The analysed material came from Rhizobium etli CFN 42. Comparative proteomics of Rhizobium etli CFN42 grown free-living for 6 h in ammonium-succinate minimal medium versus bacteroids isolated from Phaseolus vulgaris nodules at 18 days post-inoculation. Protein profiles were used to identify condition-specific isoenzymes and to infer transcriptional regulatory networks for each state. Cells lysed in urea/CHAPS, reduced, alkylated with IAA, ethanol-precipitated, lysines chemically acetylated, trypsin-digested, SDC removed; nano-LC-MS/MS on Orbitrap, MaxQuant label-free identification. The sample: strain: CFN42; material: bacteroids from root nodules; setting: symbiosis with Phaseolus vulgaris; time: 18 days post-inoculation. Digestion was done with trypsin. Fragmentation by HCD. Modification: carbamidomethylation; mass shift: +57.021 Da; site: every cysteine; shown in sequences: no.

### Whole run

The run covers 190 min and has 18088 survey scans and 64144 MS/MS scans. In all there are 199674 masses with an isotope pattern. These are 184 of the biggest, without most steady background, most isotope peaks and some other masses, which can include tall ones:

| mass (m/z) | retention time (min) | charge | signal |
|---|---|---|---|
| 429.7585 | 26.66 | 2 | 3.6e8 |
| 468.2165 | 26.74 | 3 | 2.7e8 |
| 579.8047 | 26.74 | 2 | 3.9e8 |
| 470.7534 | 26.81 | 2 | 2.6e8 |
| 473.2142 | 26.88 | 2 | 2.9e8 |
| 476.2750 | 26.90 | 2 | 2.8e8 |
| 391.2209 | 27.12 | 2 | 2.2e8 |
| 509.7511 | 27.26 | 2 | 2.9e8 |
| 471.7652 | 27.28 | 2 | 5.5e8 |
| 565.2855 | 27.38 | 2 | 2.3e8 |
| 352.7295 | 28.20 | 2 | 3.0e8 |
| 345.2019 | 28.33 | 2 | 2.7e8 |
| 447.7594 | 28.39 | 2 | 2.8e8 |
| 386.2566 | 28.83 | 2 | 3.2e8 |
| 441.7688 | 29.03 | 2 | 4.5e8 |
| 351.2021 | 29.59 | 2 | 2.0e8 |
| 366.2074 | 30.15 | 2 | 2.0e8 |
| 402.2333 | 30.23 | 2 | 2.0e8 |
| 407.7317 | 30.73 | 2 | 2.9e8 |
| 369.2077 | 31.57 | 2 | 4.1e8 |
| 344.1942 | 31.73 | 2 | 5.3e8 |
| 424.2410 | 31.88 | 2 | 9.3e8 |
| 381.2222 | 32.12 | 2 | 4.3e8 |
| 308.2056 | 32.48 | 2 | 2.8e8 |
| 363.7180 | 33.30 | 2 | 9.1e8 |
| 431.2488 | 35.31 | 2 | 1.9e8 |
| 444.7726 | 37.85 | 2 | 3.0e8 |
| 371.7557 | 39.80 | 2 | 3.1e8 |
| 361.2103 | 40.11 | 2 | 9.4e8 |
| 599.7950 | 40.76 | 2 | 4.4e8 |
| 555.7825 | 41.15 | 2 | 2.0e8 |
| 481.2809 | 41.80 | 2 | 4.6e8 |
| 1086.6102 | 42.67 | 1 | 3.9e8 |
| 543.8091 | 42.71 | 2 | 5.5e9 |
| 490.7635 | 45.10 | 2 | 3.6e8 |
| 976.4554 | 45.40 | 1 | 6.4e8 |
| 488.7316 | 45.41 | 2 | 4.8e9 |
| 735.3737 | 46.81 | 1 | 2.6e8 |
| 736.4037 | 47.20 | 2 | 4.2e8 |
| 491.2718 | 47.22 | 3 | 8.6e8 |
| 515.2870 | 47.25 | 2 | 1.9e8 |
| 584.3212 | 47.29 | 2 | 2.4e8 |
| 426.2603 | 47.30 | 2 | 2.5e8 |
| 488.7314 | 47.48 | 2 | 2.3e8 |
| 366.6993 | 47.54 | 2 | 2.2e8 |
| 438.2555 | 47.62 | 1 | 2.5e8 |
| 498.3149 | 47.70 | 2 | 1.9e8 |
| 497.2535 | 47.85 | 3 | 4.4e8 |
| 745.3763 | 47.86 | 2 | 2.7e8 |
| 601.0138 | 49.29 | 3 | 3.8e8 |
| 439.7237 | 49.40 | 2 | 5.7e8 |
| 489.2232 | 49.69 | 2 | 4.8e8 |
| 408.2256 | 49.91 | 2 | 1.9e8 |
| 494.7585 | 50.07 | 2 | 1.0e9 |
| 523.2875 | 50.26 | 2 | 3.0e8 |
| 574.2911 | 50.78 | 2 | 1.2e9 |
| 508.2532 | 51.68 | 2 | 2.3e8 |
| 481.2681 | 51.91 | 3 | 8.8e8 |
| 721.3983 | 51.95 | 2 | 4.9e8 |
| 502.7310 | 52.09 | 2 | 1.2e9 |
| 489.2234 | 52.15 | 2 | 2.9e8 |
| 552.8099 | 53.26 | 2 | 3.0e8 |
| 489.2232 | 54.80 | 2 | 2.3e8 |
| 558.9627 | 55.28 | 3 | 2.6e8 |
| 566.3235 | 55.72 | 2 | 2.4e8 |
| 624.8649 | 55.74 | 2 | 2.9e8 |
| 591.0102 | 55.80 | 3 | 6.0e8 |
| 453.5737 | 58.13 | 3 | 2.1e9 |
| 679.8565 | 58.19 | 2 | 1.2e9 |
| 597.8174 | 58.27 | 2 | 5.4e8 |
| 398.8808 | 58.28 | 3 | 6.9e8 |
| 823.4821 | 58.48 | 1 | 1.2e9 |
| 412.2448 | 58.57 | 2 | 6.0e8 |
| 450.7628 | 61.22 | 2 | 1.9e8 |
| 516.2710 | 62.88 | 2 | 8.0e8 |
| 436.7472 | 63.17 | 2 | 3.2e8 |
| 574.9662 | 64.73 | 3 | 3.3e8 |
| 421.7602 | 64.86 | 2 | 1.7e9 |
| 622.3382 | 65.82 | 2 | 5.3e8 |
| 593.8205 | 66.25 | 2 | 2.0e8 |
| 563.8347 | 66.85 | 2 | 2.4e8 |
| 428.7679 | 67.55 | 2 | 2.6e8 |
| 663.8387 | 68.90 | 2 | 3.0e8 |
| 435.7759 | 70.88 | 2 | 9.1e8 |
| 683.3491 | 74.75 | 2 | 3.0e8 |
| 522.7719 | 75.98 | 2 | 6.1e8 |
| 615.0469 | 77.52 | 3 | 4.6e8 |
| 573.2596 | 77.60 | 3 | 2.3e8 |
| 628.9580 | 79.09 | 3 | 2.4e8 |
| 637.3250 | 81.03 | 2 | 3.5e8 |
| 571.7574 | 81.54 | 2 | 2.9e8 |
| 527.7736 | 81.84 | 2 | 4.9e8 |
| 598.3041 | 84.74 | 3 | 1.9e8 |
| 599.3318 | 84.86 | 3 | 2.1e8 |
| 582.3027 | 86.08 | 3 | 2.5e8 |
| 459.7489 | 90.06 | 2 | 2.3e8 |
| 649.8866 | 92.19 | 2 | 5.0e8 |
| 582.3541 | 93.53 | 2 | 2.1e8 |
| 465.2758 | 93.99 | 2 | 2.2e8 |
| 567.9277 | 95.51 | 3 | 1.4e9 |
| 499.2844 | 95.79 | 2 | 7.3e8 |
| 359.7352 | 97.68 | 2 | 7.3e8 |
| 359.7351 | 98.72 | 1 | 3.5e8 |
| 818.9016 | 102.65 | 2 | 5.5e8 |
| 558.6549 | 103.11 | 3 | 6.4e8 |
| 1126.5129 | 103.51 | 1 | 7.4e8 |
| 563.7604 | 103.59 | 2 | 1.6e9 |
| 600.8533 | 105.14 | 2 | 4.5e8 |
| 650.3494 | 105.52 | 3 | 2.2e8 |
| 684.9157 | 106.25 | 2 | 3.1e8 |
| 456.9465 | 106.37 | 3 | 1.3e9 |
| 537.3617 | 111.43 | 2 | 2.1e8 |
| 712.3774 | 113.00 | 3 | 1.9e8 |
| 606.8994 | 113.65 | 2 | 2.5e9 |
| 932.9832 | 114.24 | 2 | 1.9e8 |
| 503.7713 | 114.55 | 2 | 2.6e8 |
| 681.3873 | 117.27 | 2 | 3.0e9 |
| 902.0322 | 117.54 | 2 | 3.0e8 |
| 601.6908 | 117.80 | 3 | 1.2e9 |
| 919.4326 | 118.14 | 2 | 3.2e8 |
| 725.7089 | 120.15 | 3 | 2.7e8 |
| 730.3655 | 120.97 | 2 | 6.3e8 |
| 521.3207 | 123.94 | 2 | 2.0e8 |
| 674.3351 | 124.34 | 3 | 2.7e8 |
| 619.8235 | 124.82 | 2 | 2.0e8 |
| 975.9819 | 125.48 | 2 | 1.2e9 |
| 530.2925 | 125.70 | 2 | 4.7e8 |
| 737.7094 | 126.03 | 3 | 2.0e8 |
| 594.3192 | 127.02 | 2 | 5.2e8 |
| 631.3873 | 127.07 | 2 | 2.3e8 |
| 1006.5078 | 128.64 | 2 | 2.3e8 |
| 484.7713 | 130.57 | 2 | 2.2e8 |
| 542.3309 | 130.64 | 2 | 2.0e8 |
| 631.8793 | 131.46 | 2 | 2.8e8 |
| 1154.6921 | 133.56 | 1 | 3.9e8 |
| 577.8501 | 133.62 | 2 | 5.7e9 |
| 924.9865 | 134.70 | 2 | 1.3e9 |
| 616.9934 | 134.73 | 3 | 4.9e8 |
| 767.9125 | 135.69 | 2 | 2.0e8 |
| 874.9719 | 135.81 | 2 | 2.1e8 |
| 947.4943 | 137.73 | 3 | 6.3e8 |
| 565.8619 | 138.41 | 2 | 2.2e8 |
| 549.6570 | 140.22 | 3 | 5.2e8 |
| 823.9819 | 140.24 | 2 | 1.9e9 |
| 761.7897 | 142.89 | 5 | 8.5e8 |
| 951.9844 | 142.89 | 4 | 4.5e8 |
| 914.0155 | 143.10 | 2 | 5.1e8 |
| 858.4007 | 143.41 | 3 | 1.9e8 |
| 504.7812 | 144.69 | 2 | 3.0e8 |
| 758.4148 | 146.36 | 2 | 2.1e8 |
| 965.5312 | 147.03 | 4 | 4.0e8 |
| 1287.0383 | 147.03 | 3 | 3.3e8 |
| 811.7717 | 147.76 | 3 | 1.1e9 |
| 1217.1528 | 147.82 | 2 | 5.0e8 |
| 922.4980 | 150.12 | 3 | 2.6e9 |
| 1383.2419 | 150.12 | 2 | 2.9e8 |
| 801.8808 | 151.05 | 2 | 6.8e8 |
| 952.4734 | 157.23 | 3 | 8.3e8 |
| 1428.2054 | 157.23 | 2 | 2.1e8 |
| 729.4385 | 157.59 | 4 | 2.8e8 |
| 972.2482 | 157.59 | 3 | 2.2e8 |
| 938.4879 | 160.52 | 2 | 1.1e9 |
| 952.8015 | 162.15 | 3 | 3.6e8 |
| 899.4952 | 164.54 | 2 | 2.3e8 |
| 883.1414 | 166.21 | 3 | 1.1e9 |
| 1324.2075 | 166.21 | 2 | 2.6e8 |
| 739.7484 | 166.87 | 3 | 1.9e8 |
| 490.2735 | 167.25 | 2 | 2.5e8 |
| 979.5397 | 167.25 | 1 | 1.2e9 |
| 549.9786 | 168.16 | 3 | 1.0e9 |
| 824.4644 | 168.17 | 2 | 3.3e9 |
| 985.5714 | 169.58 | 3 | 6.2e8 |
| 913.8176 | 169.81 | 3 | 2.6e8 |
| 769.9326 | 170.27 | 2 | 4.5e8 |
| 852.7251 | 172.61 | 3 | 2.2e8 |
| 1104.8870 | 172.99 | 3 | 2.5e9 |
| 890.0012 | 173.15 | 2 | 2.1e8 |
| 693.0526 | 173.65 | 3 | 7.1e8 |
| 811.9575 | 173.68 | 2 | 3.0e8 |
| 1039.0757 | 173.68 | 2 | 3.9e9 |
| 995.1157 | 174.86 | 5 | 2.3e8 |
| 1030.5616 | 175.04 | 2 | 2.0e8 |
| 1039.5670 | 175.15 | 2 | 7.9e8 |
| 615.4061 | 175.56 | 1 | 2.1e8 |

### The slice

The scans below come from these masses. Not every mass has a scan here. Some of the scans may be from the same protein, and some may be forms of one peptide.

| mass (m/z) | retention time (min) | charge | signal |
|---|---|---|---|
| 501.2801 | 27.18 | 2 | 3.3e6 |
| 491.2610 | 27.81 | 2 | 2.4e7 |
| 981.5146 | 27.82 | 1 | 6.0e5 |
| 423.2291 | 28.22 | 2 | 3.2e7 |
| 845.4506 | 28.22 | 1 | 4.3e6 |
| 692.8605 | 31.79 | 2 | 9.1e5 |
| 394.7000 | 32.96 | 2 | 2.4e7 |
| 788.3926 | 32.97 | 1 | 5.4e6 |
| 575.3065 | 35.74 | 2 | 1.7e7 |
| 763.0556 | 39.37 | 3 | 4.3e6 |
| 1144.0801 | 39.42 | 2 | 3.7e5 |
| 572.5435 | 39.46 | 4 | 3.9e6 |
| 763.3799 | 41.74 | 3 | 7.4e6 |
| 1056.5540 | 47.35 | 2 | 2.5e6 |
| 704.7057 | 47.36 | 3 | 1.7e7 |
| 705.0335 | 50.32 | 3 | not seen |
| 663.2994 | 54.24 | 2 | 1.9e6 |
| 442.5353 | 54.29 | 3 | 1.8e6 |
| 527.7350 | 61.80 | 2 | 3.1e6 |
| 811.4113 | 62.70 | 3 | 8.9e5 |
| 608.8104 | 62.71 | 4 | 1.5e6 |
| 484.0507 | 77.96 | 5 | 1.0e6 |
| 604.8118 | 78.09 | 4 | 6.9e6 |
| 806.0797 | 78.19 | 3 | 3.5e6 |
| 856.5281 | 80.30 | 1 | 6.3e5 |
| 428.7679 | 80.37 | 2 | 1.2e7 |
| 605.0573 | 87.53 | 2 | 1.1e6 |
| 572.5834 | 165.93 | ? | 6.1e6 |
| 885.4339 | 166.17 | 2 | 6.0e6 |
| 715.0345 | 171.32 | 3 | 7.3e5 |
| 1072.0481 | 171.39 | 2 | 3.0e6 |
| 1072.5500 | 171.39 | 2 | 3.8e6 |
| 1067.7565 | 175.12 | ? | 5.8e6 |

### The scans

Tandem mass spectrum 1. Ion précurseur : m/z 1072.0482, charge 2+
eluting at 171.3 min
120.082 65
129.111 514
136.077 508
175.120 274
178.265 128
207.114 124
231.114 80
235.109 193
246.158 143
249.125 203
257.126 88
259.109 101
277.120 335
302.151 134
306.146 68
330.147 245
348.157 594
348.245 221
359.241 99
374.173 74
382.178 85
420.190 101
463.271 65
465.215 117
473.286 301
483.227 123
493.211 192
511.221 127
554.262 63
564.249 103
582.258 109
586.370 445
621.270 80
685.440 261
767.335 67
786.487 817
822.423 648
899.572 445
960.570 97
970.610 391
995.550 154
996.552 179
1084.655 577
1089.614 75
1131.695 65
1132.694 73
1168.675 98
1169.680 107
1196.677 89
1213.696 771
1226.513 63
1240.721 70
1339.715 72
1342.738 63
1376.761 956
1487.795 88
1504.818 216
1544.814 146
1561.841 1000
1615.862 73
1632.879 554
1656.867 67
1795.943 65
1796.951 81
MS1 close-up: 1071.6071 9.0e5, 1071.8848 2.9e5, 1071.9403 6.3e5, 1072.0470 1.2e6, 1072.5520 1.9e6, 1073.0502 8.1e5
Annotated peaks: y1 (175.120) | y2 (246.158) | y3 (359.241) | y4 (473.286) | y5 (586.370) | y6 (685.440) | y7 (786.487) | y8 (899.572) | y9 (970.610) | y10 (1084.655) | y11 (1213.696) | y12 (1376.761) | y13 (1504.818) | y14 (1561.841) | y15 (1632.879) | y16 (1795.943) | b2 (277.120) | b3 (348.157) | b4 (511.221) | b5 (582.258) | b7 (767.335) | y11-NH3 (1196.677) | y13-NH3 (1487.795) | y14-NH3 (1544.814) | y15-NH3 (1615.862) | b2-H2O (259.109) | b3-H2O (330.147) | b4-H2O (493.211) | b5-H2O (564.249) | b6-H2O (621.270) | b11-H2O (1226.513) | a2 (249.125) | a4 (483.227) | a5 (554.262) | int. AY-CO (207.114) | int. AY (235.109) | int. AGQ (257.126) | int. AYA (306.146) | int. FAY (382.178) | int. YAGQ (420.190) | F immonium (120.082) | Y immonium (136.077) | y16 13C (1796.951)
Best hit: EFAYAGQYENAITVLNLAR
Confidence in the match: 99%

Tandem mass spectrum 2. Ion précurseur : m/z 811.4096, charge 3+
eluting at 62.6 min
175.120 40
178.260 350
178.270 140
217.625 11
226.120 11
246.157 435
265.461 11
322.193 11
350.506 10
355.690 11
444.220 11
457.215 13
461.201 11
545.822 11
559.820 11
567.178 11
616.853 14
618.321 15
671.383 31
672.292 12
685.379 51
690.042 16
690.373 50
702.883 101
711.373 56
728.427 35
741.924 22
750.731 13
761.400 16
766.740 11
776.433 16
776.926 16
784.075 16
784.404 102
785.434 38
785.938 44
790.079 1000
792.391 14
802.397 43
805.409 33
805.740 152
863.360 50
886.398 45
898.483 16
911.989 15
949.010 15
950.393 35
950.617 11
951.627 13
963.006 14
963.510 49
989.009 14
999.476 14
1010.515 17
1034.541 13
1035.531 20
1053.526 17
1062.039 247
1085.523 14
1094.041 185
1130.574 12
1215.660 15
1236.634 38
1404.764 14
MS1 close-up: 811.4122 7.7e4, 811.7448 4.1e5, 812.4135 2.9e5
Annotated peaks: y1 (175.120) | y2 (246.157) | y7 (863.360) | y8 (950.393) | y18(3+) (711.373) | b4 (457.215) | b6(2+) (355.690) | b11(2+) (616.853) | b12(2+) (685.379) | b13(2+) (741.924) | b14(2+) (785.434) | b16(2+) (898.483) | b17(2+) (963.006) | b19(2+) (1094.041) | y4-CH4SO (444.220) | y8-CH4SO (886.398) | y9-CH4SO (999.476) | b11-NH3 (1215.660) | b14-H2O(2+) (776.433) | b14-NH3(2+) (776.926) | b19-NH3(2+) (1085.523) | precursor-CH4SO(3+) (790.079) | precursor-H2O(3+) (805.409) | precursor-NH3(3+) (805.740) | b14(2+) 13C (785.938)
Best hit: ANDRPRPVVLNHLSPEEM[Oxidation]DAR
Confidence in the match: 99%

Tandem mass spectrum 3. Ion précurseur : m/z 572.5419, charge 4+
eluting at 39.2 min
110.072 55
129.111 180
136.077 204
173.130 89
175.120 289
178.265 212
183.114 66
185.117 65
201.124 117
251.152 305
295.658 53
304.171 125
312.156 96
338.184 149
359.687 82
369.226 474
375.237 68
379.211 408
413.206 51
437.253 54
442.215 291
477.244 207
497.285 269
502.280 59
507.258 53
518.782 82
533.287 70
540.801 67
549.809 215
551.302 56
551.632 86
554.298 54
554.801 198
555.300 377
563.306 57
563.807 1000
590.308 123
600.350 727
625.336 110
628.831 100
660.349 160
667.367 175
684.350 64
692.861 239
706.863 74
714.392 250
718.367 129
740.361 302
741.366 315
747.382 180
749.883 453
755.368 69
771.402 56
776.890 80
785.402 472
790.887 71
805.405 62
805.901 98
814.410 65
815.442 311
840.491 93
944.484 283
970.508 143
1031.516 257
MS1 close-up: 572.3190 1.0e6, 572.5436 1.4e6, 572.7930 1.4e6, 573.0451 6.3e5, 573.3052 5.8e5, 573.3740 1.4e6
Annotated peaks: y1 (175.120) | y3 (369.226) | y3(2+) (185.117) | y4 (497.285) | y5 (660.349) | y6 (747.382) | y10(2+) (628.831) | y11(2+) (692.861) | y12(2+) (749.883) | y13(2+) (785.402) | b2 (251.152) | b3 (379.211) | b5 (533.287) | b6 (590.308) | b6(2+) (295.658) | b7 (718.367) | b7(2+) (359.687) | b10 (1031.516) | b13(2+) (706.863) | b15(2+) (814.410) | y11-NH3(2+) (684.350) | y12-NH3(2+) (741.366) | y13-NH3(2+) (776.890) | b15-H2O(2+) (805.405) | b15-NH3(2+) (805.901) | H immonium (110.072) | Y immonium (136.077)
Best hit: IHQPGGQANQRPQQSYQPPR
Confidence in the match: 99%

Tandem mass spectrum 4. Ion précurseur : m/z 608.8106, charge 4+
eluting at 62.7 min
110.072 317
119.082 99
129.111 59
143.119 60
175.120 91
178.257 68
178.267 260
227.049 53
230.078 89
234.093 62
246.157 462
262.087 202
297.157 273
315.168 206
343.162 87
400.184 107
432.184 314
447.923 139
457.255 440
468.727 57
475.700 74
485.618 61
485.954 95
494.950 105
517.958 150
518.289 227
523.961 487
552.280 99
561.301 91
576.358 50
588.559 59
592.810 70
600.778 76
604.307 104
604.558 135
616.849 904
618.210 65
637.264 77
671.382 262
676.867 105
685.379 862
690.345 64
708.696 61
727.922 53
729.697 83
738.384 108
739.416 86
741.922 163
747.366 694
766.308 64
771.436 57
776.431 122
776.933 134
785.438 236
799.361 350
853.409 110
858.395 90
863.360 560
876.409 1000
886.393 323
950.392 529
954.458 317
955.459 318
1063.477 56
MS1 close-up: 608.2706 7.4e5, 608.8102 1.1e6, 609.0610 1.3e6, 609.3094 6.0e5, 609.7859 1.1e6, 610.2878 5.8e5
The same neutral mass as scan 2, at another charge and at about the same time. Recurring here: scan 2's b11(2+), b12(2+), b13(2+), b14(2+), y1, y2, y7 and y8.
Annotated peaks: y1 (175.120) | y2 (246.157) | y5 (637.264) | y6 (766.308) | y7 (863.360) | y7(2+) (432.184) | y8 (950.392) | y8(2+) (475.700) | y9 (1063.477) | y10(2+) (600.778) | b11(2+) (616.849) | b12(2+) (685.379) | b12(3+) (457.255) | b13(2+) (741.922) | b13(3+) (494.950) | b14(2+) (785.438) | b14(3+) (523.961) | b19(3+) (729.697) | y7-CH4SO (799.361) | y7-CH4SO(2+) (400.184) | y8-CH4SO (886.393) | b12-NH3(2+) (676.867) | b14-H2O(2+) (776.431) | precursor-CH4SO(4+) (592.810) | precursor-H2O(4+) (604.307) | precursor-NH3(4+) (604.558) | int. PEEM[Oxidation]D (618.210) | H immonium (110.072) | b14-H2O(2+) 13C (776.933)
Best hit: ANDRPRPVVLNHLSPEEM[Oxidation]DAR
Confidence in the match: 90%
Looks chimeric with: GDGIEGEDASLR (2+), giving b3 (230.078) | b4 (343.162) | y5 (561.301) | y6 (690.345) | y7 (747.366) | y8 (876.409)

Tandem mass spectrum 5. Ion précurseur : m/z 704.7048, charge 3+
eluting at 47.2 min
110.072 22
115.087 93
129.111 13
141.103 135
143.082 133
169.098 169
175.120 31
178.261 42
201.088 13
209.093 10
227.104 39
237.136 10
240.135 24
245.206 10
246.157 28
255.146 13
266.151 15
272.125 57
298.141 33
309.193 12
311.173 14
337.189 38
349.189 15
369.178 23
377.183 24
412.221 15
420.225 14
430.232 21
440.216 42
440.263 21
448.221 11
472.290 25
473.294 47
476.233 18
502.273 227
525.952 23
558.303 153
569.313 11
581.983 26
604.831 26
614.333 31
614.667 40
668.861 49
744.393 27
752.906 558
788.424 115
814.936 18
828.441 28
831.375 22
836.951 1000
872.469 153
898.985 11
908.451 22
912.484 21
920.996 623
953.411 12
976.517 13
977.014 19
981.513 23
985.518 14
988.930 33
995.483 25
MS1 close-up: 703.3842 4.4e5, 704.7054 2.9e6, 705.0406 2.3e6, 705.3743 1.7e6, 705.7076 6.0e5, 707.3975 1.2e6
Annotated peaks: y1 (175.120) | y4 (440.263) | y9 (981.513) | y10(2+) (569.313) | y11(2+) (604.831) | y12(2+) (668.861) | y14(2+) (752.906) | y15(2+) (788.424) | y16(2+) (836.951) | y17(2+) (872.469) | y18(2+) (920.996) | y18(3+) (614.333) | y19(2+) (985.518) | b2 (143.082) | b3 (272.125) | b4 (369.178) | b5 (440.216) | y2-NH3 (255.146) | y14-NH3(2+) (744.393) | y16-NH3(2+) (828.441) | y18-NH3(2+) (912.484) | y19-H2O(2+) (976.517) | y19-NH3(2+) (977.014) | a2 (115.087) | a5 (412.221) | int. PA-CO (141.103) | int. PA (169.098) | int. AE (201.088) | int. EP-H2O (209.093) | int. EP (227.104) | int. APA (240.135) | int. PAP (266.151) | int. AEP (298.141) | int. PAPA (337.189) | y18(3+) 13C (614.667)
Best hit: AAEPAPAPAQARPQQSTPAPR
Confidence in the match: 99%

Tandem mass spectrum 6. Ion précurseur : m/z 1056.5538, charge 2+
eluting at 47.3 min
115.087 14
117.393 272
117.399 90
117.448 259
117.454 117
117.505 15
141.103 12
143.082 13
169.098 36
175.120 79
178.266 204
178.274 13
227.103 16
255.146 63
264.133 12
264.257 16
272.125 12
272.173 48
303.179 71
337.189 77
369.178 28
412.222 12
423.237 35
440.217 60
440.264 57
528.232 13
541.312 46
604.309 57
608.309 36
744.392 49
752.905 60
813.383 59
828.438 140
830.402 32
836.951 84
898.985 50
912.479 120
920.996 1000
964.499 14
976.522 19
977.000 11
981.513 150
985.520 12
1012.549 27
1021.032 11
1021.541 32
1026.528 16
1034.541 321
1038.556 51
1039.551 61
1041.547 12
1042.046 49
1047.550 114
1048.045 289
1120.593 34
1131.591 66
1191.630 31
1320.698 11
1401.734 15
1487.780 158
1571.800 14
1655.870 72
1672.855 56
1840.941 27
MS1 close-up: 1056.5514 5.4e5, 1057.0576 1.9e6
The same neutral mass as scan 5, in a different charge state and at about the same time. The peaks in common include scan 5's b5, y1, y4, y9, y14(2+), y16(2+), y18(2+) and y19(2+).
Annotated peaks: y1 (175.120) | y2 (272.173) | y4 (440.264) | y5 (541.312) | y9 (981.513) | y14(2+) (752.905) | y16(2+) (836.951) | y18(2+) (920.996) | y19(2+) (985.520) | y20(2+) (1021.032) | b2 (143.082) | b3 (272.125) | b4 (369.178) | b5 (440.217) | b7 (608.309) | b12 (1131.591) | b16 (1571.800) | b17 (1672.855) | b19 (1840.941) | y2-NH3 (255.146) | y4-NH3 (423.237) | y9-NH3 (964.499) | y10-NH3 (1120.593) | y11-NH3 (1191.630) | y14-NH3 (1487.780) | y14-NH3(2+) (744.392) | y16-NH3 (1655.870) | y16-NH3(2+) (828.438) | y18-NH3(2+) (912.479) | y19-H2O(2+) (976.522) | y19-NH3(2+) (977.000) | a2 (115.087) | a5 (412.222) | precursor-H2O(2+) (1047.550) | precursor-NH3(2+) (1048.045) | int. PA-CO (141.103) | int. PA (169.098) | int. EP (227.103) | int. PAPA (337.189)
Best hit: AAEPAPAPAQARPQQSTPAPR
Confidence in the match: 99%

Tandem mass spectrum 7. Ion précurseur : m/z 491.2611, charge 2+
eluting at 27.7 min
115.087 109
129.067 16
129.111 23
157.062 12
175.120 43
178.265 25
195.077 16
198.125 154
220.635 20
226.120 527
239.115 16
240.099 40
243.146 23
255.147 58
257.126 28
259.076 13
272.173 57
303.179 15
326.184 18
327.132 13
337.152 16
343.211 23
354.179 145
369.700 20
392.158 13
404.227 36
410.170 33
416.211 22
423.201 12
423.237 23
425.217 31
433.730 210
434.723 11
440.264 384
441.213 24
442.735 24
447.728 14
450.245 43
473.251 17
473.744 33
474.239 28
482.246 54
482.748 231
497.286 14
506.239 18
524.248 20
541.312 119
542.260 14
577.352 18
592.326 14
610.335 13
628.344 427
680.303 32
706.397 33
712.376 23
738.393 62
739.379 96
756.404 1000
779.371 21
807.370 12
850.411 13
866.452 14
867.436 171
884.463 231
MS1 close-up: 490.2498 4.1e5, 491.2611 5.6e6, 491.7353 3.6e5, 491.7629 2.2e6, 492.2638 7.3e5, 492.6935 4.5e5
Relative to scan 6, the neutral mass is about 1130.59 Da lighter. Recurring here: that scan's y1, y2, y4 and y5. Moved by the same mass: that scan's b16 to 441.213 (b4 here), b17 to 542.260 (b5 here).
Annotated peaks: y1 (175.120) | y2 (272.173) | y3 (343.211) | y4 (440.264) | y4(2+) (220.635) | y5 (541.312) | y6 (628.344) | y7 (756.404) | y8 (884.463) | y8(2+) (442.735) | b2 (226.120) | b3 (354.179) | b4 (441.213) | b5 (542.260) | y2-NH3 (255.147) | y4-NH3 (423.237) | y6-H2O (610.335) | y7-H2O (738.393) | y7-NH3 (739.379) | y7-H2O(2+) (369.700) | y8-H2O (866.452) | y8-NH3 (867.436) | y8-H2O(2+) (433.730) | b3-NH3 (337.152) | b4-H2O (423.201) | b5-H2O (524.248) | a2 (198.125) | a3 (326.184) | precursor-NH3(2+) (482.748) | int. QQ (257.126)
Best hit: PQQSTPAPR
Confidence in the match: 99%

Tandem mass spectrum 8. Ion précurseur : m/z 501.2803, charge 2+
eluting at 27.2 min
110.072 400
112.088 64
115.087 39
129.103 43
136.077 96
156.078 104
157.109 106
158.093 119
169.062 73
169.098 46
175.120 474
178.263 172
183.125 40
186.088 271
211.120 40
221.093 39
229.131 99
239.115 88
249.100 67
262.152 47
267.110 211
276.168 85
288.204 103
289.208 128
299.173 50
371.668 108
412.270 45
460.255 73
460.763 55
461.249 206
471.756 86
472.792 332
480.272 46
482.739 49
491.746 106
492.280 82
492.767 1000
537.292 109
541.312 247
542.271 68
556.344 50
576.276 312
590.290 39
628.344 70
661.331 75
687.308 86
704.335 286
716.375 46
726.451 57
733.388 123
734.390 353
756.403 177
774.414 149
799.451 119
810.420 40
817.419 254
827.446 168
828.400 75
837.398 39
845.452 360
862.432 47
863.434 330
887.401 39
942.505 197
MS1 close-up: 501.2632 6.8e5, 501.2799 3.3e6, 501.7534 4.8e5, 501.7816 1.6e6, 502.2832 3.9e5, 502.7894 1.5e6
Annotated peaks: y1 (175.120) | y4 (461.249) | y5 (590.290) | y6 (661.331) | y7 (774.414) | y8 (845.452) | b4 (412.270) | b5 (541.312) | b6 (628.344) | b7 (756.403) | b8 (827.446) | y1-H2O (157.109) | y1-NH3 (158.093) | y2-NH3 (229.131) | b2-NH3 (211.120) | b5-H2O(2+) (262.152) | b8-NH3 (810.420) | a8 (799.451) | precursor-H2O(2+) (492.280) | precursor-NH3(2+) (492.767) | R-NH3 immonium (112.088)
Best hit: RALAESQAR
Confidence in the match: 99%
Looks chimeric with: GQIQGQESR (2+), giving b2 (186.088) | b3 (299.173) | y5 (576.276) | y6 (704.335) | y7 (817.419)

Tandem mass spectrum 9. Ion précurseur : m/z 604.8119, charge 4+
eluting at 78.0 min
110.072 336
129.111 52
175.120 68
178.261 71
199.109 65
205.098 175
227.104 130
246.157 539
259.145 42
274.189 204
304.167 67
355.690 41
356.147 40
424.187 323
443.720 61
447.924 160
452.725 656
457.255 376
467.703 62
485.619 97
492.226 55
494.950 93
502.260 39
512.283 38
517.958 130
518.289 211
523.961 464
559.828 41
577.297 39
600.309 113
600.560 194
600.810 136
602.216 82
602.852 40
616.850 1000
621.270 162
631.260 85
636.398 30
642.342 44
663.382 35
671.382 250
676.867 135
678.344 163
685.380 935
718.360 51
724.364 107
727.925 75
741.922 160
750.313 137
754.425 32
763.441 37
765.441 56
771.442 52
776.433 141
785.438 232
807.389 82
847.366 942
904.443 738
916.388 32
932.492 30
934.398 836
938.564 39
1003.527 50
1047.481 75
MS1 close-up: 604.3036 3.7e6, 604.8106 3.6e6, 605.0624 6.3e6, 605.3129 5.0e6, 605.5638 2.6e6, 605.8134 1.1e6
Compared with scan 2, this peptide measures about 15.99 Da lighter. The peaks in common include that scan's b6(2+), b11(2+), b12(2+), b13(2+), b14(2+), y1 and y2. Moved by the same mass: scan 2's y7 to 847.366, y8 to 934.398.
Annotated peaks: y1 (175.120) | y2 (246.157) | y4 (492.226) | y5 (621.270) | y6 (750.313) | y7 (847.366) | y7(2+) (424.187) | y8 (934.398) | y8(2+) (467.703) | y9 (1047.481) | b6(2+) (355.690) | b10(2+) (559.828) | b11(2+) (616.850) | b12(2+) (685.380) | b12(3+) (457.255) | b13(2+) (741.922) | b13(3+) (494.950) | b14(2+) (785.438) | b14(3+) (523.961) | b17(3+) (642.342) | b19(3+) (724.364) | y8-H2O (916.388) | b12-NH3(2+) (676.867) | b14-H2O(2+) (776.433) | precursor-H2O(4+) (600.309) | precursor-NH3(4+) (600.560) | int. PE-CO (199.109) | int. PE (227.104) | int. PEE (356.147) | int. PEEMD (602.216) | H immonium (110.072) | precursor-NH3(4+) 13C (600.810)
Best hit: ANDRPRPVVLNHLSPEEMDAR
Confidence in the match: 99%

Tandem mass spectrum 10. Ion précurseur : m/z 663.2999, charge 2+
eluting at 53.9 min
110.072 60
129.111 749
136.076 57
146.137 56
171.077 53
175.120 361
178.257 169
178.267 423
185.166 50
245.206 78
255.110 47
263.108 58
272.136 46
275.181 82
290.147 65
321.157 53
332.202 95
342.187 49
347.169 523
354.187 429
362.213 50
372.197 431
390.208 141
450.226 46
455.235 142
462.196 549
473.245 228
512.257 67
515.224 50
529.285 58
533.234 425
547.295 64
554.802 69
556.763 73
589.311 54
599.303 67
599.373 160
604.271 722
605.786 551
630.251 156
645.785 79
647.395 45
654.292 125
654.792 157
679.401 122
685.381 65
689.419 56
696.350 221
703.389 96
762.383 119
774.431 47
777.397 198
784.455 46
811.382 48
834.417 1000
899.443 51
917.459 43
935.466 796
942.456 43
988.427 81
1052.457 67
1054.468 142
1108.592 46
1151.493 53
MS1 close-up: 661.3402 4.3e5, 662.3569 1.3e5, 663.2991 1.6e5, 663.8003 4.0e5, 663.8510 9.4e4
Annotated peaks: y1 (175.120) | y5 (696.350) | y6 (811.382) | y9 (1054.468) | y10(2+) (605.786) | b2 (272.136) | b5 (515.224) | b6 (630.251) | b9 (988.427) | b10 (1151.493) | y2-NH3 (321.157) | y7-NH3(2+) (462.196) | b2-NH3 (255.110) | precursor-H2O(2+) (654.292) | precursor-NH3(2+) (654.792) | Y immonium (136.076)
Best hit: DRGGEDTWAYR
Confidence in the match: 99%

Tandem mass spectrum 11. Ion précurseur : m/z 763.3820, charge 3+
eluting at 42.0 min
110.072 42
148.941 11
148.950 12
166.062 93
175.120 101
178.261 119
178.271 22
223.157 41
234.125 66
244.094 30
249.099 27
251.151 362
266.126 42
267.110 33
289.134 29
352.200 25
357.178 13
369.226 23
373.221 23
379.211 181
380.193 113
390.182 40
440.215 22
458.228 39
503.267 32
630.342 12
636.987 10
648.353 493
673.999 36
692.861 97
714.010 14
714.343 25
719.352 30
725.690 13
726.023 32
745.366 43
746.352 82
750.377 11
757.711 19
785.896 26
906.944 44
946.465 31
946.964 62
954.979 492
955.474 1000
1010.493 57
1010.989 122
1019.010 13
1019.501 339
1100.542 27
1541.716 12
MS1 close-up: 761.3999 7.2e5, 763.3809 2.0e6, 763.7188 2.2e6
Against scan 3, this peptide measures about 0.99 Da heavier. Recurring here: scan 3's b2, b3, y1, y3 and y11(2+). Moved by the same mass, divided by the ion's charge: that scan's y12(2+) to 750.377, y13(2+) to 785.896.
Annotated peaks: y1 (175.120) | y3 (369.226) | y11(2+) (692.861) | y12(2+) (750.377) | y13(2+) (785.896) | y16(2+) (906.944) | y17(2+) (955.474) | y18(2+) (1019.501) | y19(3+) (725.690) | b2 (251.151) | b3 (379.211) | y3-NH3 (352.200) | y17-H2O(2+) (946.465) | y17-NH3(2+) (946.964) | y18-H2O(2+) (1010.493) | y18-NH3(2+) (1010.989) | a2 (223.157) | precursor-NH3(3+) (757.711) | int. N[Deamidated]Q (244.094) | int. HQ (266.126) | H immonium (110.072) | y19(3+) 13C (726.023)
Best hit: IHQPGGQAN[Deamidated]QRPQQSYQPPR
Confidence in the match: 85%

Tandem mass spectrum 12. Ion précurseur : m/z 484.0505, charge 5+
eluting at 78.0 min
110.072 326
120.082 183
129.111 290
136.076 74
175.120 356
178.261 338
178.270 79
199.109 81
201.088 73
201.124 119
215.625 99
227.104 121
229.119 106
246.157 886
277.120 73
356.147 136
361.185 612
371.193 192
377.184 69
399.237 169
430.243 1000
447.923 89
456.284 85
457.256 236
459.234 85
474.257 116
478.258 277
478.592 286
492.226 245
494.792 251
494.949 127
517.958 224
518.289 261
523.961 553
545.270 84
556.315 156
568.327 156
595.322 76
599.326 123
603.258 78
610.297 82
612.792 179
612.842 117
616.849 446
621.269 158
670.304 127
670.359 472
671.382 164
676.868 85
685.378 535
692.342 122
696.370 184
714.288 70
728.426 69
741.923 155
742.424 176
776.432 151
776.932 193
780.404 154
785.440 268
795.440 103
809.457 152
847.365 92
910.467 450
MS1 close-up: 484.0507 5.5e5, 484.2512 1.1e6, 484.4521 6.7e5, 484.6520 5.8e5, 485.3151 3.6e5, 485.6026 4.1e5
Same neutral mass as scan 9, at another charge and at about the same time. The peaks in common include that scan's b13(3+), b14(2+), b14(3+), y1, y2, y4, y5 and y7.
Annotated peaks: y1 (175.120) | y2 (246.157) | y3 (361.185) | y4 (492.226) | y5 (621.269) | y7 (847.365) | b11(2+) (616.849) | b12(2+) (685.378) | b12(3+) (457.256) | b13(2+) (741.923) | b13(3+) (494.949) | b14(2+) (785.440) | b14(3+) (523.961) | b15(3+) (556.315) | b16(3+) (599.326) | y5-H2O (603.258) | b12-NH3(2+) (676.868) | b14-H2O(2+) (776.432) | b14-NH3(2+) (776.932) | int. PE-CO (199.109) | int. LS (201.124) | int. PE (227.104) | int. PEE (356.147) | H immonium (110.072) | b13(2+) 13C (742.424)
Best hit: ANDRPRPVVLNHLSPEEMDAR
Confidence in the match: 99%

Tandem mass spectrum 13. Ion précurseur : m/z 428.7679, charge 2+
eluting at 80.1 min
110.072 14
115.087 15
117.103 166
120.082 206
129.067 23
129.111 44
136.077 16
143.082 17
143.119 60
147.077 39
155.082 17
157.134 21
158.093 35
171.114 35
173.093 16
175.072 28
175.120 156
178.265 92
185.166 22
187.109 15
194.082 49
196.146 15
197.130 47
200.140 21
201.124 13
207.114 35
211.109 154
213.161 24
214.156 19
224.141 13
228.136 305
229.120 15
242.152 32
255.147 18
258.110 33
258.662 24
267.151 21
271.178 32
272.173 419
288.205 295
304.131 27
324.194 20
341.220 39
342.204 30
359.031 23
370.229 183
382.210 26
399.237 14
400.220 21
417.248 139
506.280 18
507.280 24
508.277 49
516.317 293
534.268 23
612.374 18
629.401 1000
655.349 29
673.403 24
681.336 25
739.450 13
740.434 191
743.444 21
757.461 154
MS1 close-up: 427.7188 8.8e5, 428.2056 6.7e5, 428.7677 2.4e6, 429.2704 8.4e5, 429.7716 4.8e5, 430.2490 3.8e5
Annotated peaks: y1 (175.120) | y2 (288.205) | y3 (417.248) | y4 (516.317) | y4(2+) (258.662) | y5 (629.401) | y6 (757.461) | b2 (228.136) | b3 (341.220) | y1-NH3 (158.093) | y2-NH3 (271.178) | y3-H2O (399.237) | y3-NH3 (400.220) | y5-NH3 (612.374) | y6-H2O (739.450) | y6-NH3 (740.434) | y6-H2O(2+) (370.229) | b2-NH3 (211.109) | b3-NH3 (324.194) | a2 (200.140) | int. LV-CO (185.166) | int. VE-CO (201.124) | int. LV (213.161) | int. QL-CO (214.156) | int. VE (229.120) | int. QL (242.152) | int. LVE (342.204)
Best hit: VQLVEIR
Confidence in the match: 99%

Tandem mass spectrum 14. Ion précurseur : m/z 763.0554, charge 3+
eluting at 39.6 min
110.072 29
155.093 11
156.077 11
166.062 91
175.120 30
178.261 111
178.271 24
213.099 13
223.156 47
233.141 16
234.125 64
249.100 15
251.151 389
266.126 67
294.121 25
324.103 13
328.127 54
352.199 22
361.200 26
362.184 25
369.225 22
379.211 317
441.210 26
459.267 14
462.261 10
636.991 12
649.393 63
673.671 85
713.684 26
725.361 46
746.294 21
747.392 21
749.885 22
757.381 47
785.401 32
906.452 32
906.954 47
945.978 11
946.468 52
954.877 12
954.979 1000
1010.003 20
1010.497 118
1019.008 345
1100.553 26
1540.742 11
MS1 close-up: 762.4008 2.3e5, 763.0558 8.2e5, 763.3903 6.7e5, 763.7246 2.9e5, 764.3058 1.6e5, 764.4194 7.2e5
The same neutral mass as scan 3, in a different charge state and at about the same time. The peaks in common include scan 3's b2, b3, y1, y3, y12(2+) and y13(2+).
Annotated peaks: y1 (175.120) | y3 (369.225) | y9 (1100.553) | y12(2+) (749.885) | y13(2+) (785.401) | y16(2+) (906.452) | y17(2+) (954.979) | y17(3+) (636.991) | y18(2+) (1019.008) | y19(3+) (725.361) | b2 (251.151) | b3 (379.211) | y3-NH3 (352.199) | y17-H2O(2+) (945.978) | y17-NH3(2+) (946.468) | y18-H2O(2+) (1010.003) | y18-NH3(2+) (1010.497) | b2-H2O (233.141) | b3-H2O (361.200) | b3-NH3 (362.184) | a2 (223.156) | precursor-NH3(3+) (757.381) | int. HQ (266.126) | int. PQQS (441.210) | H immonium (110.072) | y16(2+) 13C (906.954)
Best hit: IHQPGGQANQRPQQSYQPPR
Confidence in the match: 90%

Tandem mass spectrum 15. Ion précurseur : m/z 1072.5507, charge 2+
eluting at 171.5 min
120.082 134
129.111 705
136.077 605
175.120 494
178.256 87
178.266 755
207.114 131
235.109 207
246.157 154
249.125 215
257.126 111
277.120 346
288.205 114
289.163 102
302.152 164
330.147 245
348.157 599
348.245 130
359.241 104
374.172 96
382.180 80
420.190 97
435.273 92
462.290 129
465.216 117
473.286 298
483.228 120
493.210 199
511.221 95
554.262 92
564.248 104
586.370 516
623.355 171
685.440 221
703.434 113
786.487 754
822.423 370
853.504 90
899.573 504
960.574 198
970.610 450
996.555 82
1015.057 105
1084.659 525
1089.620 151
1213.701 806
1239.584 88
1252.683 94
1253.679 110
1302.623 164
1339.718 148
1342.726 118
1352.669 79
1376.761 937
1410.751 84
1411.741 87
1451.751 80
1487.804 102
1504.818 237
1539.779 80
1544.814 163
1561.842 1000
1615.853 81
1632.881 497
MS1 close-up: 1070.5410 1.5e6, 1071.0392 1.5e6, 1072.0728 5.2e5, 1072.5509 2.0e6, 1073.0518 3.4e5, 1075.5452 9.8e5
Annotated peaks: y1 (175.120) | y2 (246.157) | y3 (359.241) | y4 (473.286) | y5 (586.370) | y6 (685.440) | y7 (786.487) | y8 (899.573) | y9 (970.610) | y10 (1084.659) | y11 (1213.701) | y12 (1376.761) | y13 (1504.818) | y14 (1561.842) | y15 (1632.881) | b2 (277.120) | b3 (348.157) | b4 (511.221) | y13-NH3 (1487.804) | y14-NH3 (1544.814) | y15-NH3 (1615.853) | b3-H2O (330.147) | b4-H2O (493.210) | b5-H2O (564.248) | a2 (249.125) | a4 (483.228) | int. AY-CO (207.114) | int. AY (235.109) | int. AGQ (257.126) | int. FAY (382.180) | int. YAGQ (420.190) | F immonium (120.082) | Y immonium (136.077)
Best hit: EFAYAGQYENAITVLNLAR at M+1
Confidence in the match: 99%

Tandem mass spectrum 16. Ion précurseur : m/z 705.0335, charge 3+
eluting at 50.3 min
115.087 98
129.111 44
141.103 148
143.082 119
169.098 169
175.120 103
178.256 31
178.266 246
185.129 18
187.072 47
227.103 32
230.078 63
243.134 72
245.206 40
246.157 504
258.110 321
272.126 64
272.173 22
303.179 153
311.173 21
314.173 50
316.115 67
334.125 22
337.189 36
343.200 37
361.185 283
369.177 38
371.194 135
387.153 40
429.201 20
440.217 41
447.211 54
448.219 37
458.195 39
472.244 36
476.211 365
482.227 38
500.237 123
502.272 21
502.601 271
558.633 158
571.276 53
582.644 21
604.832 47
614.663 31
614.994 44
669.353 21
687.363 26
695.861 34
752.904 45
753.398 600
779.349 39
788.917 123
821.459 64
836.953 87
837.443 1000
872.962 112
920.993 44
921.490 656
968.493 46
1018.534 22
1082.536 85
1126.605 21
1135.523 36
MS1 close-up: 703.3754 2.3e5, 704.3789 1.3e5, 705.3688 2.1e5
Relative to scan 6, the neutral mass is about 0.99 Da heavier. Recurring here: that scan's b2, b3, b4, b5, y1 and y2. Moved by the same mass, divided by the ion's charge: that scan's y14(2+) to 753.398, y16(2+) to 837.443, y18(2+) to 921.490.
Annotated peaks: y1 (175.120) | y2 (272.173) | y11(2+) (604.832) | y12(2+) (669.353) | y14(2+) (753.398) | y15(2+) (788.917) | y16(2+) (837.443) | y17(2+) (872.962) | y18(2+) (921.490) | y18(3+) (614.663) | b2 (143.082) | b3 (272.126) | b4 (369.177) | b5 (440.217) | y13-H2O(2+) (695.861) | a2 (115.087) | int. PA-CO (141.103) | int. PA (169.098) | int. EP (227.103) | int. PAPA (337.189) | y18(3+) 13C (614.994)
Best hit: AAEPAPAPAQ[Deamidated]ARPQQSTPAPR
Confidence in the match: 85%
Lower-ranked matches: AAEPAPAPAQARPQQ[Deamidated]STPAPR, probability 5%; AAEPAPAPAQARPQ[Deamidated]QSTPAPR, probability 5%
Same sequence; the site is what is uncertain.

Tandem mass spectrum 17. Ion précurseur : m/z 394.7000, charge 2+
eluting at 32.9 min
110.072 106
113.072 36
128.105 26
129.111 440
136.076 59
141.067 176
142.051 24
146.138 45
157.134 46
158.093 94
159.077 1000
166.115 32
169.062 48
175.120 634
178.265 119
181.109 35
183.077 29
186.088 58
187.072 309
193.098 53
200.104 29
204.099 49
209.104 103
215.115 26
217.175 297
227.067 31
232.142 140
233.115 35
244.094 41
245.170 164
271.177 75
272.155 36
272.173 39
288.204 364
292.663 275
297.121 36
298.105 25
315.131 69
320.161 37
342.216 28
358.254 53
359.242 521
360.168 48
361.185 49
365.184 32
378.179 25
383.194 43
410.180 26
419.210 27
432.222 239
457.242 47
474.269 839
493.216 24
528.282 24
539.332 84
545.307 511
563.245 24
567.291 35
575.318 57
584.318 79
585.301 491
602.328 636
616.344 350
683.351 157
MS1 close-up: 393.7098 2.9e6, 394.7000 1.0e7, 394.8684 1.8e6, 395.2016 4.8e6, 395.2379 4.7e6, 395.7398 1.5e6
Annotated peaks: y1 (175.120) | y2 (288.204) | y3 (359.242) | y4 (474.269) | y5 (602.328) | b2 (187.072) | b3 (315.131) | y1-NH3 (158.093) | y2-NH3 (271.177) | y3-NH3 (342.216) | y4-NH3 (457.242) | y5-H2O (584.318) | y5-NH3 (585.301) | y5-H2O(2+) (292.663) | b2-H2O (169.062) | b3-H2O (297.121) | b3-NH3 (298.105) | a2 (159.077) | int. AQ (200.104) | int. QD (244.094)
Best hit: DAQDAIR
Confidence in the match: 99%

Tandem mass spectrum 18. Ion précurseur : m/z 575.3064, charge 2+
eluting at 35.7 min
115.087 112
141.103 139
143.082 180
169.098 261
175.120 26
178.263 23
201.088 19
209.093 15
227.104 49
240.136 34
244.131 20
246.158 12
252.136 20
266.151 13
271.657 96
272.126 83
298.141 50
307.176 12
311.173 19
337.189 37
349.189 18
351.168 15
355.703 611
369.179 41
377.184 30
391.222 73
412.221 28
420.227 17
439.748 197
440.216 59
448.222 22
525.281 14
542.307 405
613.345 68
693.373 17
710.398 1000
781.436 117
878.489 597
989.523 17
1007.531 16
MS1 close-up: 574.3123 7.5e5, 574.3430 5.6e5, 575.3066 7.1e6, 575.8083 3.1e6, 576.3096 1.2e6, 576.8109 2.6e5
Compared with scan 5, this peptide measures about 962.49 Da lighter. Recurring here: that scan's b2, b3, b4, b5 and y1. Moved by the same mass, divided by the ion's charge: that scan's y15(2+) to 307.176 (y6(2+) here), y16(2+) to 355.703 (y7(2+) here), y17(2+) to 391.222 (y8(2+) here), y18(2+) to 439.748 (y9(2+) here).
Annotated peaks: y1 (175.120) | y2 (246.158) | y5 (542.307) | y6 (613.345) | y6(2+) (307.176) | y7 (710.398) | y7(2+) (355.703) | y8 (781.436) | y8(2+) (391.222) | y9 (878.489) | y9(2+) (439.748) | y10 (1007.531) | b2 (143.082) | b3 (272.126) | b4 (369.179) | b5 (440.216) | y5-NH3 (525.281) | y7-NH3 (693.373) | y10-H2O (989.523) | b4-H2O (351.168) | a2 (115.087) | a3 (244.131) | a5 (412.221) | int. PA-CO (141.103) | int. PA (169.098) | int. AE (201.088) | int. EP-H2O (209.093) | int. EP (227.104) | int. APA (240.136) | int. PAP (266.151) | int. AEP (298.141) | int. PAPA (337.189)
Best hit: AAEPAPAPAQAR
Confidence in the match: 99%

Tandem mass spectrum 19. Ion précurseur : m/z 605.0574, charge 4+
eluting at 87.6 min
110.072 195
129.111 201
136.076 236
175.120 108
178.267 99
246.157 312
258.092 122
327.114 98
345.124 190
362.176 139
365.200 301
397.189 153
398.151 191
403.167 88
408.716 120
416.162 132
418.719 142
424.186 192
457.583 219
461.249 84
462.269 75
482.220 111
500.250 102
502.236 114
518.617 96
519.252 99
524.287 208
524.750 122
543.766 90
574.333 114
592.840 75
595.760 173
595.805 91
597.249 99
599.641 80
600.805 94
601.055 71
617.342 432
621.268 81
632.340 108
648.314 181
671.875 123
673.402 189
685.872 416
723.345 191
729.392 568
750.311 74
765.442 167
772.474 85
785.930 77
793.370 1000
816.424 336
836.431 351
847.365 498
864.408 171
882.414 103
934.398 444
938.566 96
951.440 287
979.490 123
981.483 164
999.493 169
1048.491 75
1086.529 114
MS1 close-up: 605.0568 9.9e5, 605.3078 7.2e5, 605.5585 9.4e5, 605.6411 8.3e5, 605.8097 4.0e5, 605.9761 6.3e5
Annotated peaks: y1 (175.120) | y2 (246.157) | y5 (621.268) | y6 (750.311) | y7 (847.365) | y7(2+) (424.186) | y8 (934.398) | b11(2+) (617.342) | b12(2+) (685.872) | b12(3+) (457.583) | b14(2+) (785.930) | b14(3+) (524.287) | b19(2+) (1086.529) | precursor-NH3(4+) (600.805) | H immonium (110.072) | precursor-NH3(4+) 13C (601.055)
Best hit: ANDRPRPVVLN[Deamidated]HLSPEEMDAR
Confidence in the match: 45%
Lower-ranked matches: AN[Deamidated]DRPRPVVLNHLSPEEMDAR, probability 40%
Same sequence; the site is what is uncertain.

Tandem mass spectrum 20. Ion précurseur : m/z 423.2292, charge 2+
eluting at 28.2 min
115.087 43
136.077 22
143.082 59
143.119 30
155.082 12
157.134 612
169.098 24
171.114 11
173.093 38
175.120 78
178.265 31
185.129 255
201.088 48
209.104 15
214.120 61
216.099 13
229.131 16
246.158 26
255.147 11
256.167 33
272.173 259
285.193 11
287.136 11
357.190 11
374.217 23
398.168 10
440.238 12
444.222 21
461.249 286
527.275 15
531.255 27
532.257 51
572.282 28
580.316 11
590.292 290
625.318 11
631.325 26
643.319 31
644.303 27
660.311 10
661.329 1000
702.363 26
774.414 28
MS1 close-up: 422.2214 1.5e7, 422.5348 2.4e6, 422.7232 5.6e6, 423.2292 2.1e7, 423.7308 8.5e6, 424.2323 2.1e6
Relative to scan 8, the neutral mass is about 156.10 Da lighter. Recurring here: that scan's y1, y4, y5, y6 and y7. Shifted by that mass: scan 8's b4 to 256.167 (b3 here).
Annotated peaks: y1 (175.120) | y2 (246.158) | y3 (374.217) | y4 (461.249) | y5 (590.292) | y6 (661.329) | y7 (774.414) | b2 (185.129) | b3 (256.167) | y2-NH3 (229.131) | y3-NH3 (357.190) | y4-NH3 (444.222) | y5-H2O (572.282) | y5-NH3(2+) (287.136) | y6-H2O (643.319) | y6-NH3 (644.303) | a2 (157.134) | int. AE-CO (173.093) | int. AE (201.088) | int. SQ (216.099)
Best hit: ALAESQAR
Confidence in the match: 99%

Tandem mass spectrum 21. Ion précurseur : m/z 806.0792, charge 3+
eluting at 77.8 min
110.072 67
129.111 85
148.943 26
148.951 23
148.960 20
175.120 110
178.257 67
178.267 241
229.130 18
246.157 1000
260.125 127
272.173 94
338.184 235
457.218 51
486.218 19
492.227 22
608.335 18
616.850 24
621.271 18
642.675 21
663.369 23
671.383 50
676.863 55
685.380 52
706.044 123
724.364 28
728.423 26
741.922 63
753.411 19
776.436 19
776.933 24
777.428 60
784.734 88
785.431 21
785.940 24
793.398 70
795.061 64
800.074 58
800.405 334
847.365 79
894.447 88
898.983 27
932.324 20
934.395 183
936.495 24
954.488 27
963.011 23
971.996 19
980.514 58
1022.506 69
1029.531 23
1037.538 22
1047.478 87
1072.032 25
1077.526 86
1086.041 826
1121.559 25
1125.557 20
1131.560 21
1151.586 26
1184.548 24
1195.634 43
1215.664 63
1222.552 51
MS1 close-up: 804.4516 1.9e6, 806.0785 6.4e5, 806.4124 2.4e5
Same neutral mass as scan 12, at another charge and at about the same time. Recurring here: scan 12's b12(2+), b13(2+), b14(2+), y1, y2, y4, y5 and y7.
Annotated peaks: y1 (175.120) | y2 (246.157) | y4 (492.227) | y5 (621.271) | y7 (847.365) | y8 (934.395) | y9 (1047.478) | y10 (1184.548) | y17(2+) (980.514) | y18(3+) (706.044) | b4 (457.218) | b11(2+) (616.850) | b12(2+) (685.380) | b13(2+) (741.922) | b14(2+) (785.431) | b17(2+) (963.011) | b19(2+) (1086.041) | b20(2+) (1121.559) | y2-NH3 (229.130) | y17-NH3(2+) (971.996) | b11-NH3 (1215.664) | b11-NH3(2+) (608.335) | b12-NH3(2+) (676.863) | b14-H2O(2+) (776.436) | b14-NH3(2+) (776.933) | b17-NH3(2+) (954.488) | b19-NH3(2+) (1077.526) | precursor-H2O(3+) (800.074) | precursor-NH3(3+) (800.405) | int. HLS (338.184) | H immonium (110.072)
Best hit: ANDRPRPVVLNHLSPEEMDAR
Confidence in the match: 90%

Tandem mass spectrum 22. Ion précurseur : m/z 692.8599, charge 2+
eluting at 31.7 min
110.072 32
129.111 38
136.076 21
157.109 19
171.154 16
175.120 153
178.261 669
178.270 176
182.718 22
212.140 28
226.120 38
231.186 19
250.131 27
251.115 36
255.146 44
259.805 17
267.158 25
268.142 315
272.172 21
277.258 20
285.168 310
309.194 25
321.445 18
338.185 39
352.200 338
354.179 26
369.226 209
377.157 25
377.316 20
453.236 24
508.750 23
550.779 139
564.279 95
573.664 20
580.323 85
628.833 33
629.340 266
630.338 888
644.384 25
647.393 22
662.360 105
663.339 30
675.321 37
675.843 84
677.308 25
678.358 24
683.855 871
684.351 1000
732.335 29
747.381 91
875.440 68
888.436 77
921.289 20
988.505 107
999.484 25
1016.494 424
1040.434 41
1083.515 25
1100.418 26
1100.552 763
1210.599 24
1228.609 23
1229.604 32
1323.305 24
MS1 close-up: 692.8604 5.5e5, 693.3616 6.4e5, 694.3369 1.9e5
Relative to scan 3, this peptide measures about 902.43 Da lighter. Shared peaks include that scan's y1, y3, y6 and y10(2+).
Annotated peaks: y1 (175.120) | y2 (272.172) | y3 (369.226) | y6 (747.381) | y7 (875.440) | y9 (1100.552) | y9(2+) (550.779) | y10(2+) (628.833) | b2 (285.168) | b7 (888.436) | b8 (1016.494) | b8(2+) (508.750) | b10 (1210.599) | y1-H2O (157.109) | y2-NH3 (255.146) | y3-NH3 (352.200) | b2-H2O (267.158) | b2-NH3 (268.142) | a8 (988.505) | precursor-H2O(2+) (683.855) | precursor-NH3(2+) (684.351) | int. PQ (226.120) | int. PQQ (354.179) | int. PQQSYQ (732.335) | Y immonium (136.076)
Best hit: QRPQQSYQPPR
Confidence in the match: 99%

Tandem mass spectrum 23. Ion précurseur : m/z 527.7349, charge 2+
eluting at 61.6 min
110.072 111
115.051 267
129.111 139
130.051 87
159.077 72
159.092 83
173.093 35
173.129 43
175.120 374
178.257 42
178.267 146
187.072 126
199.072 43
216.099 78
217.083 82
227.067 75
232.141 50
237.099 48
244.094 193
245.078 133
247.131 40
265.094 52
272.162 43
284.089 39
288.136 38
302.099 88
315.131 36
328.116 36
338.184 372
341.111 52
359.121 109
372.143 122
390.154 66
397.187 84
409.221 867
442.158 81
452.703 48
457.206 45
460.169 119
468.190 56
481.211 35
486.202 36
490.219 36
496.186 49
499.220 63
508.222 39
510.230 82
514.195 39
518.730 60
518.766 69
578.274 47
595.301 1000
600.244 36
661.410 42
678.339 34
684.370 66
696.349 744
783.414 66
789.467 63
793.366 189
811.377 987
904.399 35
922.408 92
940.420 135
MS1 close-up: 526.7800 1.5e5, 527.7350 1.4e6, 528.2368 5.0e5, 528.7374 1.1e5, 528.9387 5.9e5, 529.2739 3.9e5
Against scan 10, the neutral mass is about 271.13 Da lighter. Recurring here: that scan's y1, y5 and y6. Moved by the same mass: that scan's b5 to 244.094 (b3 here), b6 to 359.121 (b4 here).
Annotated peaks: y1 (175.120) | y2 (338.184) | y3 (409.221) | y4 (595.301) | y5 (696.349) | y6 (811.377) | y7 (940.420) | y8(2+) (499.220) | b2 (115.051) | b3 (244.094) | b4 (359.121) | b5 (460.169) | y4-NH3 (578.274) | y5-H2O (678.339) | y6-H2O (793.366) | y6-H2O(2+) (397.187) | y7-H2O (922.408) | y8-H2O(2+) (490.219) | b4-H2O (341.111) | b5-H2O (442.158) | a3 (216.099) | precursor-H2O(2+) (518.730) | int. GE-CO (159.077) | int. GE (187.072) | int. DT-H2O (199.072) | int. DT (217.083) | int. ED-H2O (227.067) | int. ED (245.078) | int. GED-H2O (284.089) | int. TW (288.136) | int. GED (302.099) | W immonium (159.092)
Best hit: GGEDTWAYR
Confidence in the match: 99%

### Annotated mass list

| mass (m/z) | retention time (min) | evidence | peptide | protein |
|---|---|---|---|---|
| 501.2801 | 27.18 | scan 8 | RALAESQAR | infB |
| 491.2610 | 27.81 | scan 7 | PQQSTPAPR | infB |
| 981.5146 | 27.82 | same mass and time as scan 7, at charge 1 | PQQSTPAPR | infB |
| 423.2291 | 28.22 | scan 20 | ALAESQAR | infB |
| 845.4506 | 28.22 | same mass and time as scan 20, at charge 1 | ALAESQAR | infB |
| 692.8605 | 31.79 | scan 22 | QRPQQSYQPPR | infB |
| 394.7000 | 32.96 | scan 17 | DAQDAIR | infB |
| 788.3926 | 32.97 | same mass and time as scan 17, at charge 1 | DAQDAIR | infB |
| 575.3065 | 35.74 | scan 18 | AAEPAPAPAQAR | infB |
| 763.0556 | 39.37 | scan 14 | IHQPGGQANQRPQQSYQPPR | infB |
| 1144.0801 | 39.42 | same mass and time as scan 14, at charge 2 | IHQPGGQANQRPQQSYQPPR | infB |
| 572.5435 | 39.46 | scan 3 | IHQPGGQANQRPQQSYQPPR | infB |
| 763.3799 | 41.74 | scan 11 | IHQPGGQAN[Deamidated]QRPQQSYQPPR | infB |
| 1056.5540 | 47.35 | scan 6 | AAEPAPAPAQARPQQSTPAPR | infB |
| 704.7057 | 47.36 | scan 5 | AAEPAPAPAQARPQQSTPAPR | infB |
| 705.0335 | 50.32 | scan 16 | AAEPAPAPAQ[Deamidated]ARPQQSTPAPR (site uncertain) | infB |
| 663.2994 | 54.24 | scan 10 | DRGGEDTWAYR | Hypothetical conserved protein (Q2K5Q5) |
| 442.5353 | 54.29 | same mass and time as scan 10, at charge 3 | DRGGEDTWAYR | Hypothetical conserved protein (Q2K5Q5) |
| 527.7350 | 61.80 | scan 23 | GGEDTWAYR | Hypothetical conserved protein (Q2K5Q5) |
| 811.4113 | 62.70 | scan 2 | ANDRPRPVVLNHLSPEEM[Oxidation]DAR | infB |
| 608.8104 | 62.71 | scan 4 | ANDRPRPVVLNHLSPEEM[Oxidation]DAR | infB |
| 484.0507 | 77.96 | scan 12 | ANDRPRPVVLNHLSPEEMDAR | infB |
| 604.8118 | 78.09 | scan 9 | ANDRPRPVVLNHLSPEEMDAR | infB |
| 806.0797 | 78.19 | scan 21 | ANDRPRPVVLNHLSPEEMDAR | infB |
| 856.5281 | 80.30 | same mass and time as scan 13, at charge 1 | VQLVEIR | Hypothetical conserved protein (Q2K5Q5) |
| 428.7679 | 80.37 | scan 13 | VQLVEIR | Hypothetical conserved protein (Q2K5Q5) |
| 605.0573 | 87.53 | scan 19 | ANDRPRPVVLN[Deamidated]HLSPEEMDAR (site uncertain) | infB |
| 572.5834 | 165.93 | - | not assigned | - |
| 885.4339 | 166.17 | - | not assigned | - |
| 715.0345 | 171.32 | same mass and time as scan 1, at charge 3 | EFAYAGQYENAITVLNLAR | Hypothetical conserved protein (Q2K5Q5) |
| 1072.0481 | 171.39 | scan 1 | EFAYAGQYENAITVLNLAR | Hypothetical conserved protein (Q2K5Q5) |
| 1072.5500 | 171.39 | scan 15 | EFAYAGQYENAITVLNLAR at M+1 | Hypothetical conserved protein (Q2K5Q5) |
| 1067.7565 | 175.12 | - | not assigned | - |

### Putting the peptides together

- Scans 1, 10, 13, 15 and 23: 4 peptides of Hypothetical conserved protein (RHE_CH03064, Q2K5Q5). These scans cover residues 79-97 and 157-174 of its 186 residues.
- Scans 2, 3, 4, 5, 6, 7, 8, 9, 11, 12, 14, 16, 17, 18, 19, 20, 21 and 22: 9 peptides of Translation initiation factor IF-2 (infB, Q2KDZ5). These scans cover residues 71-132 and 134-149 of its 916 residues.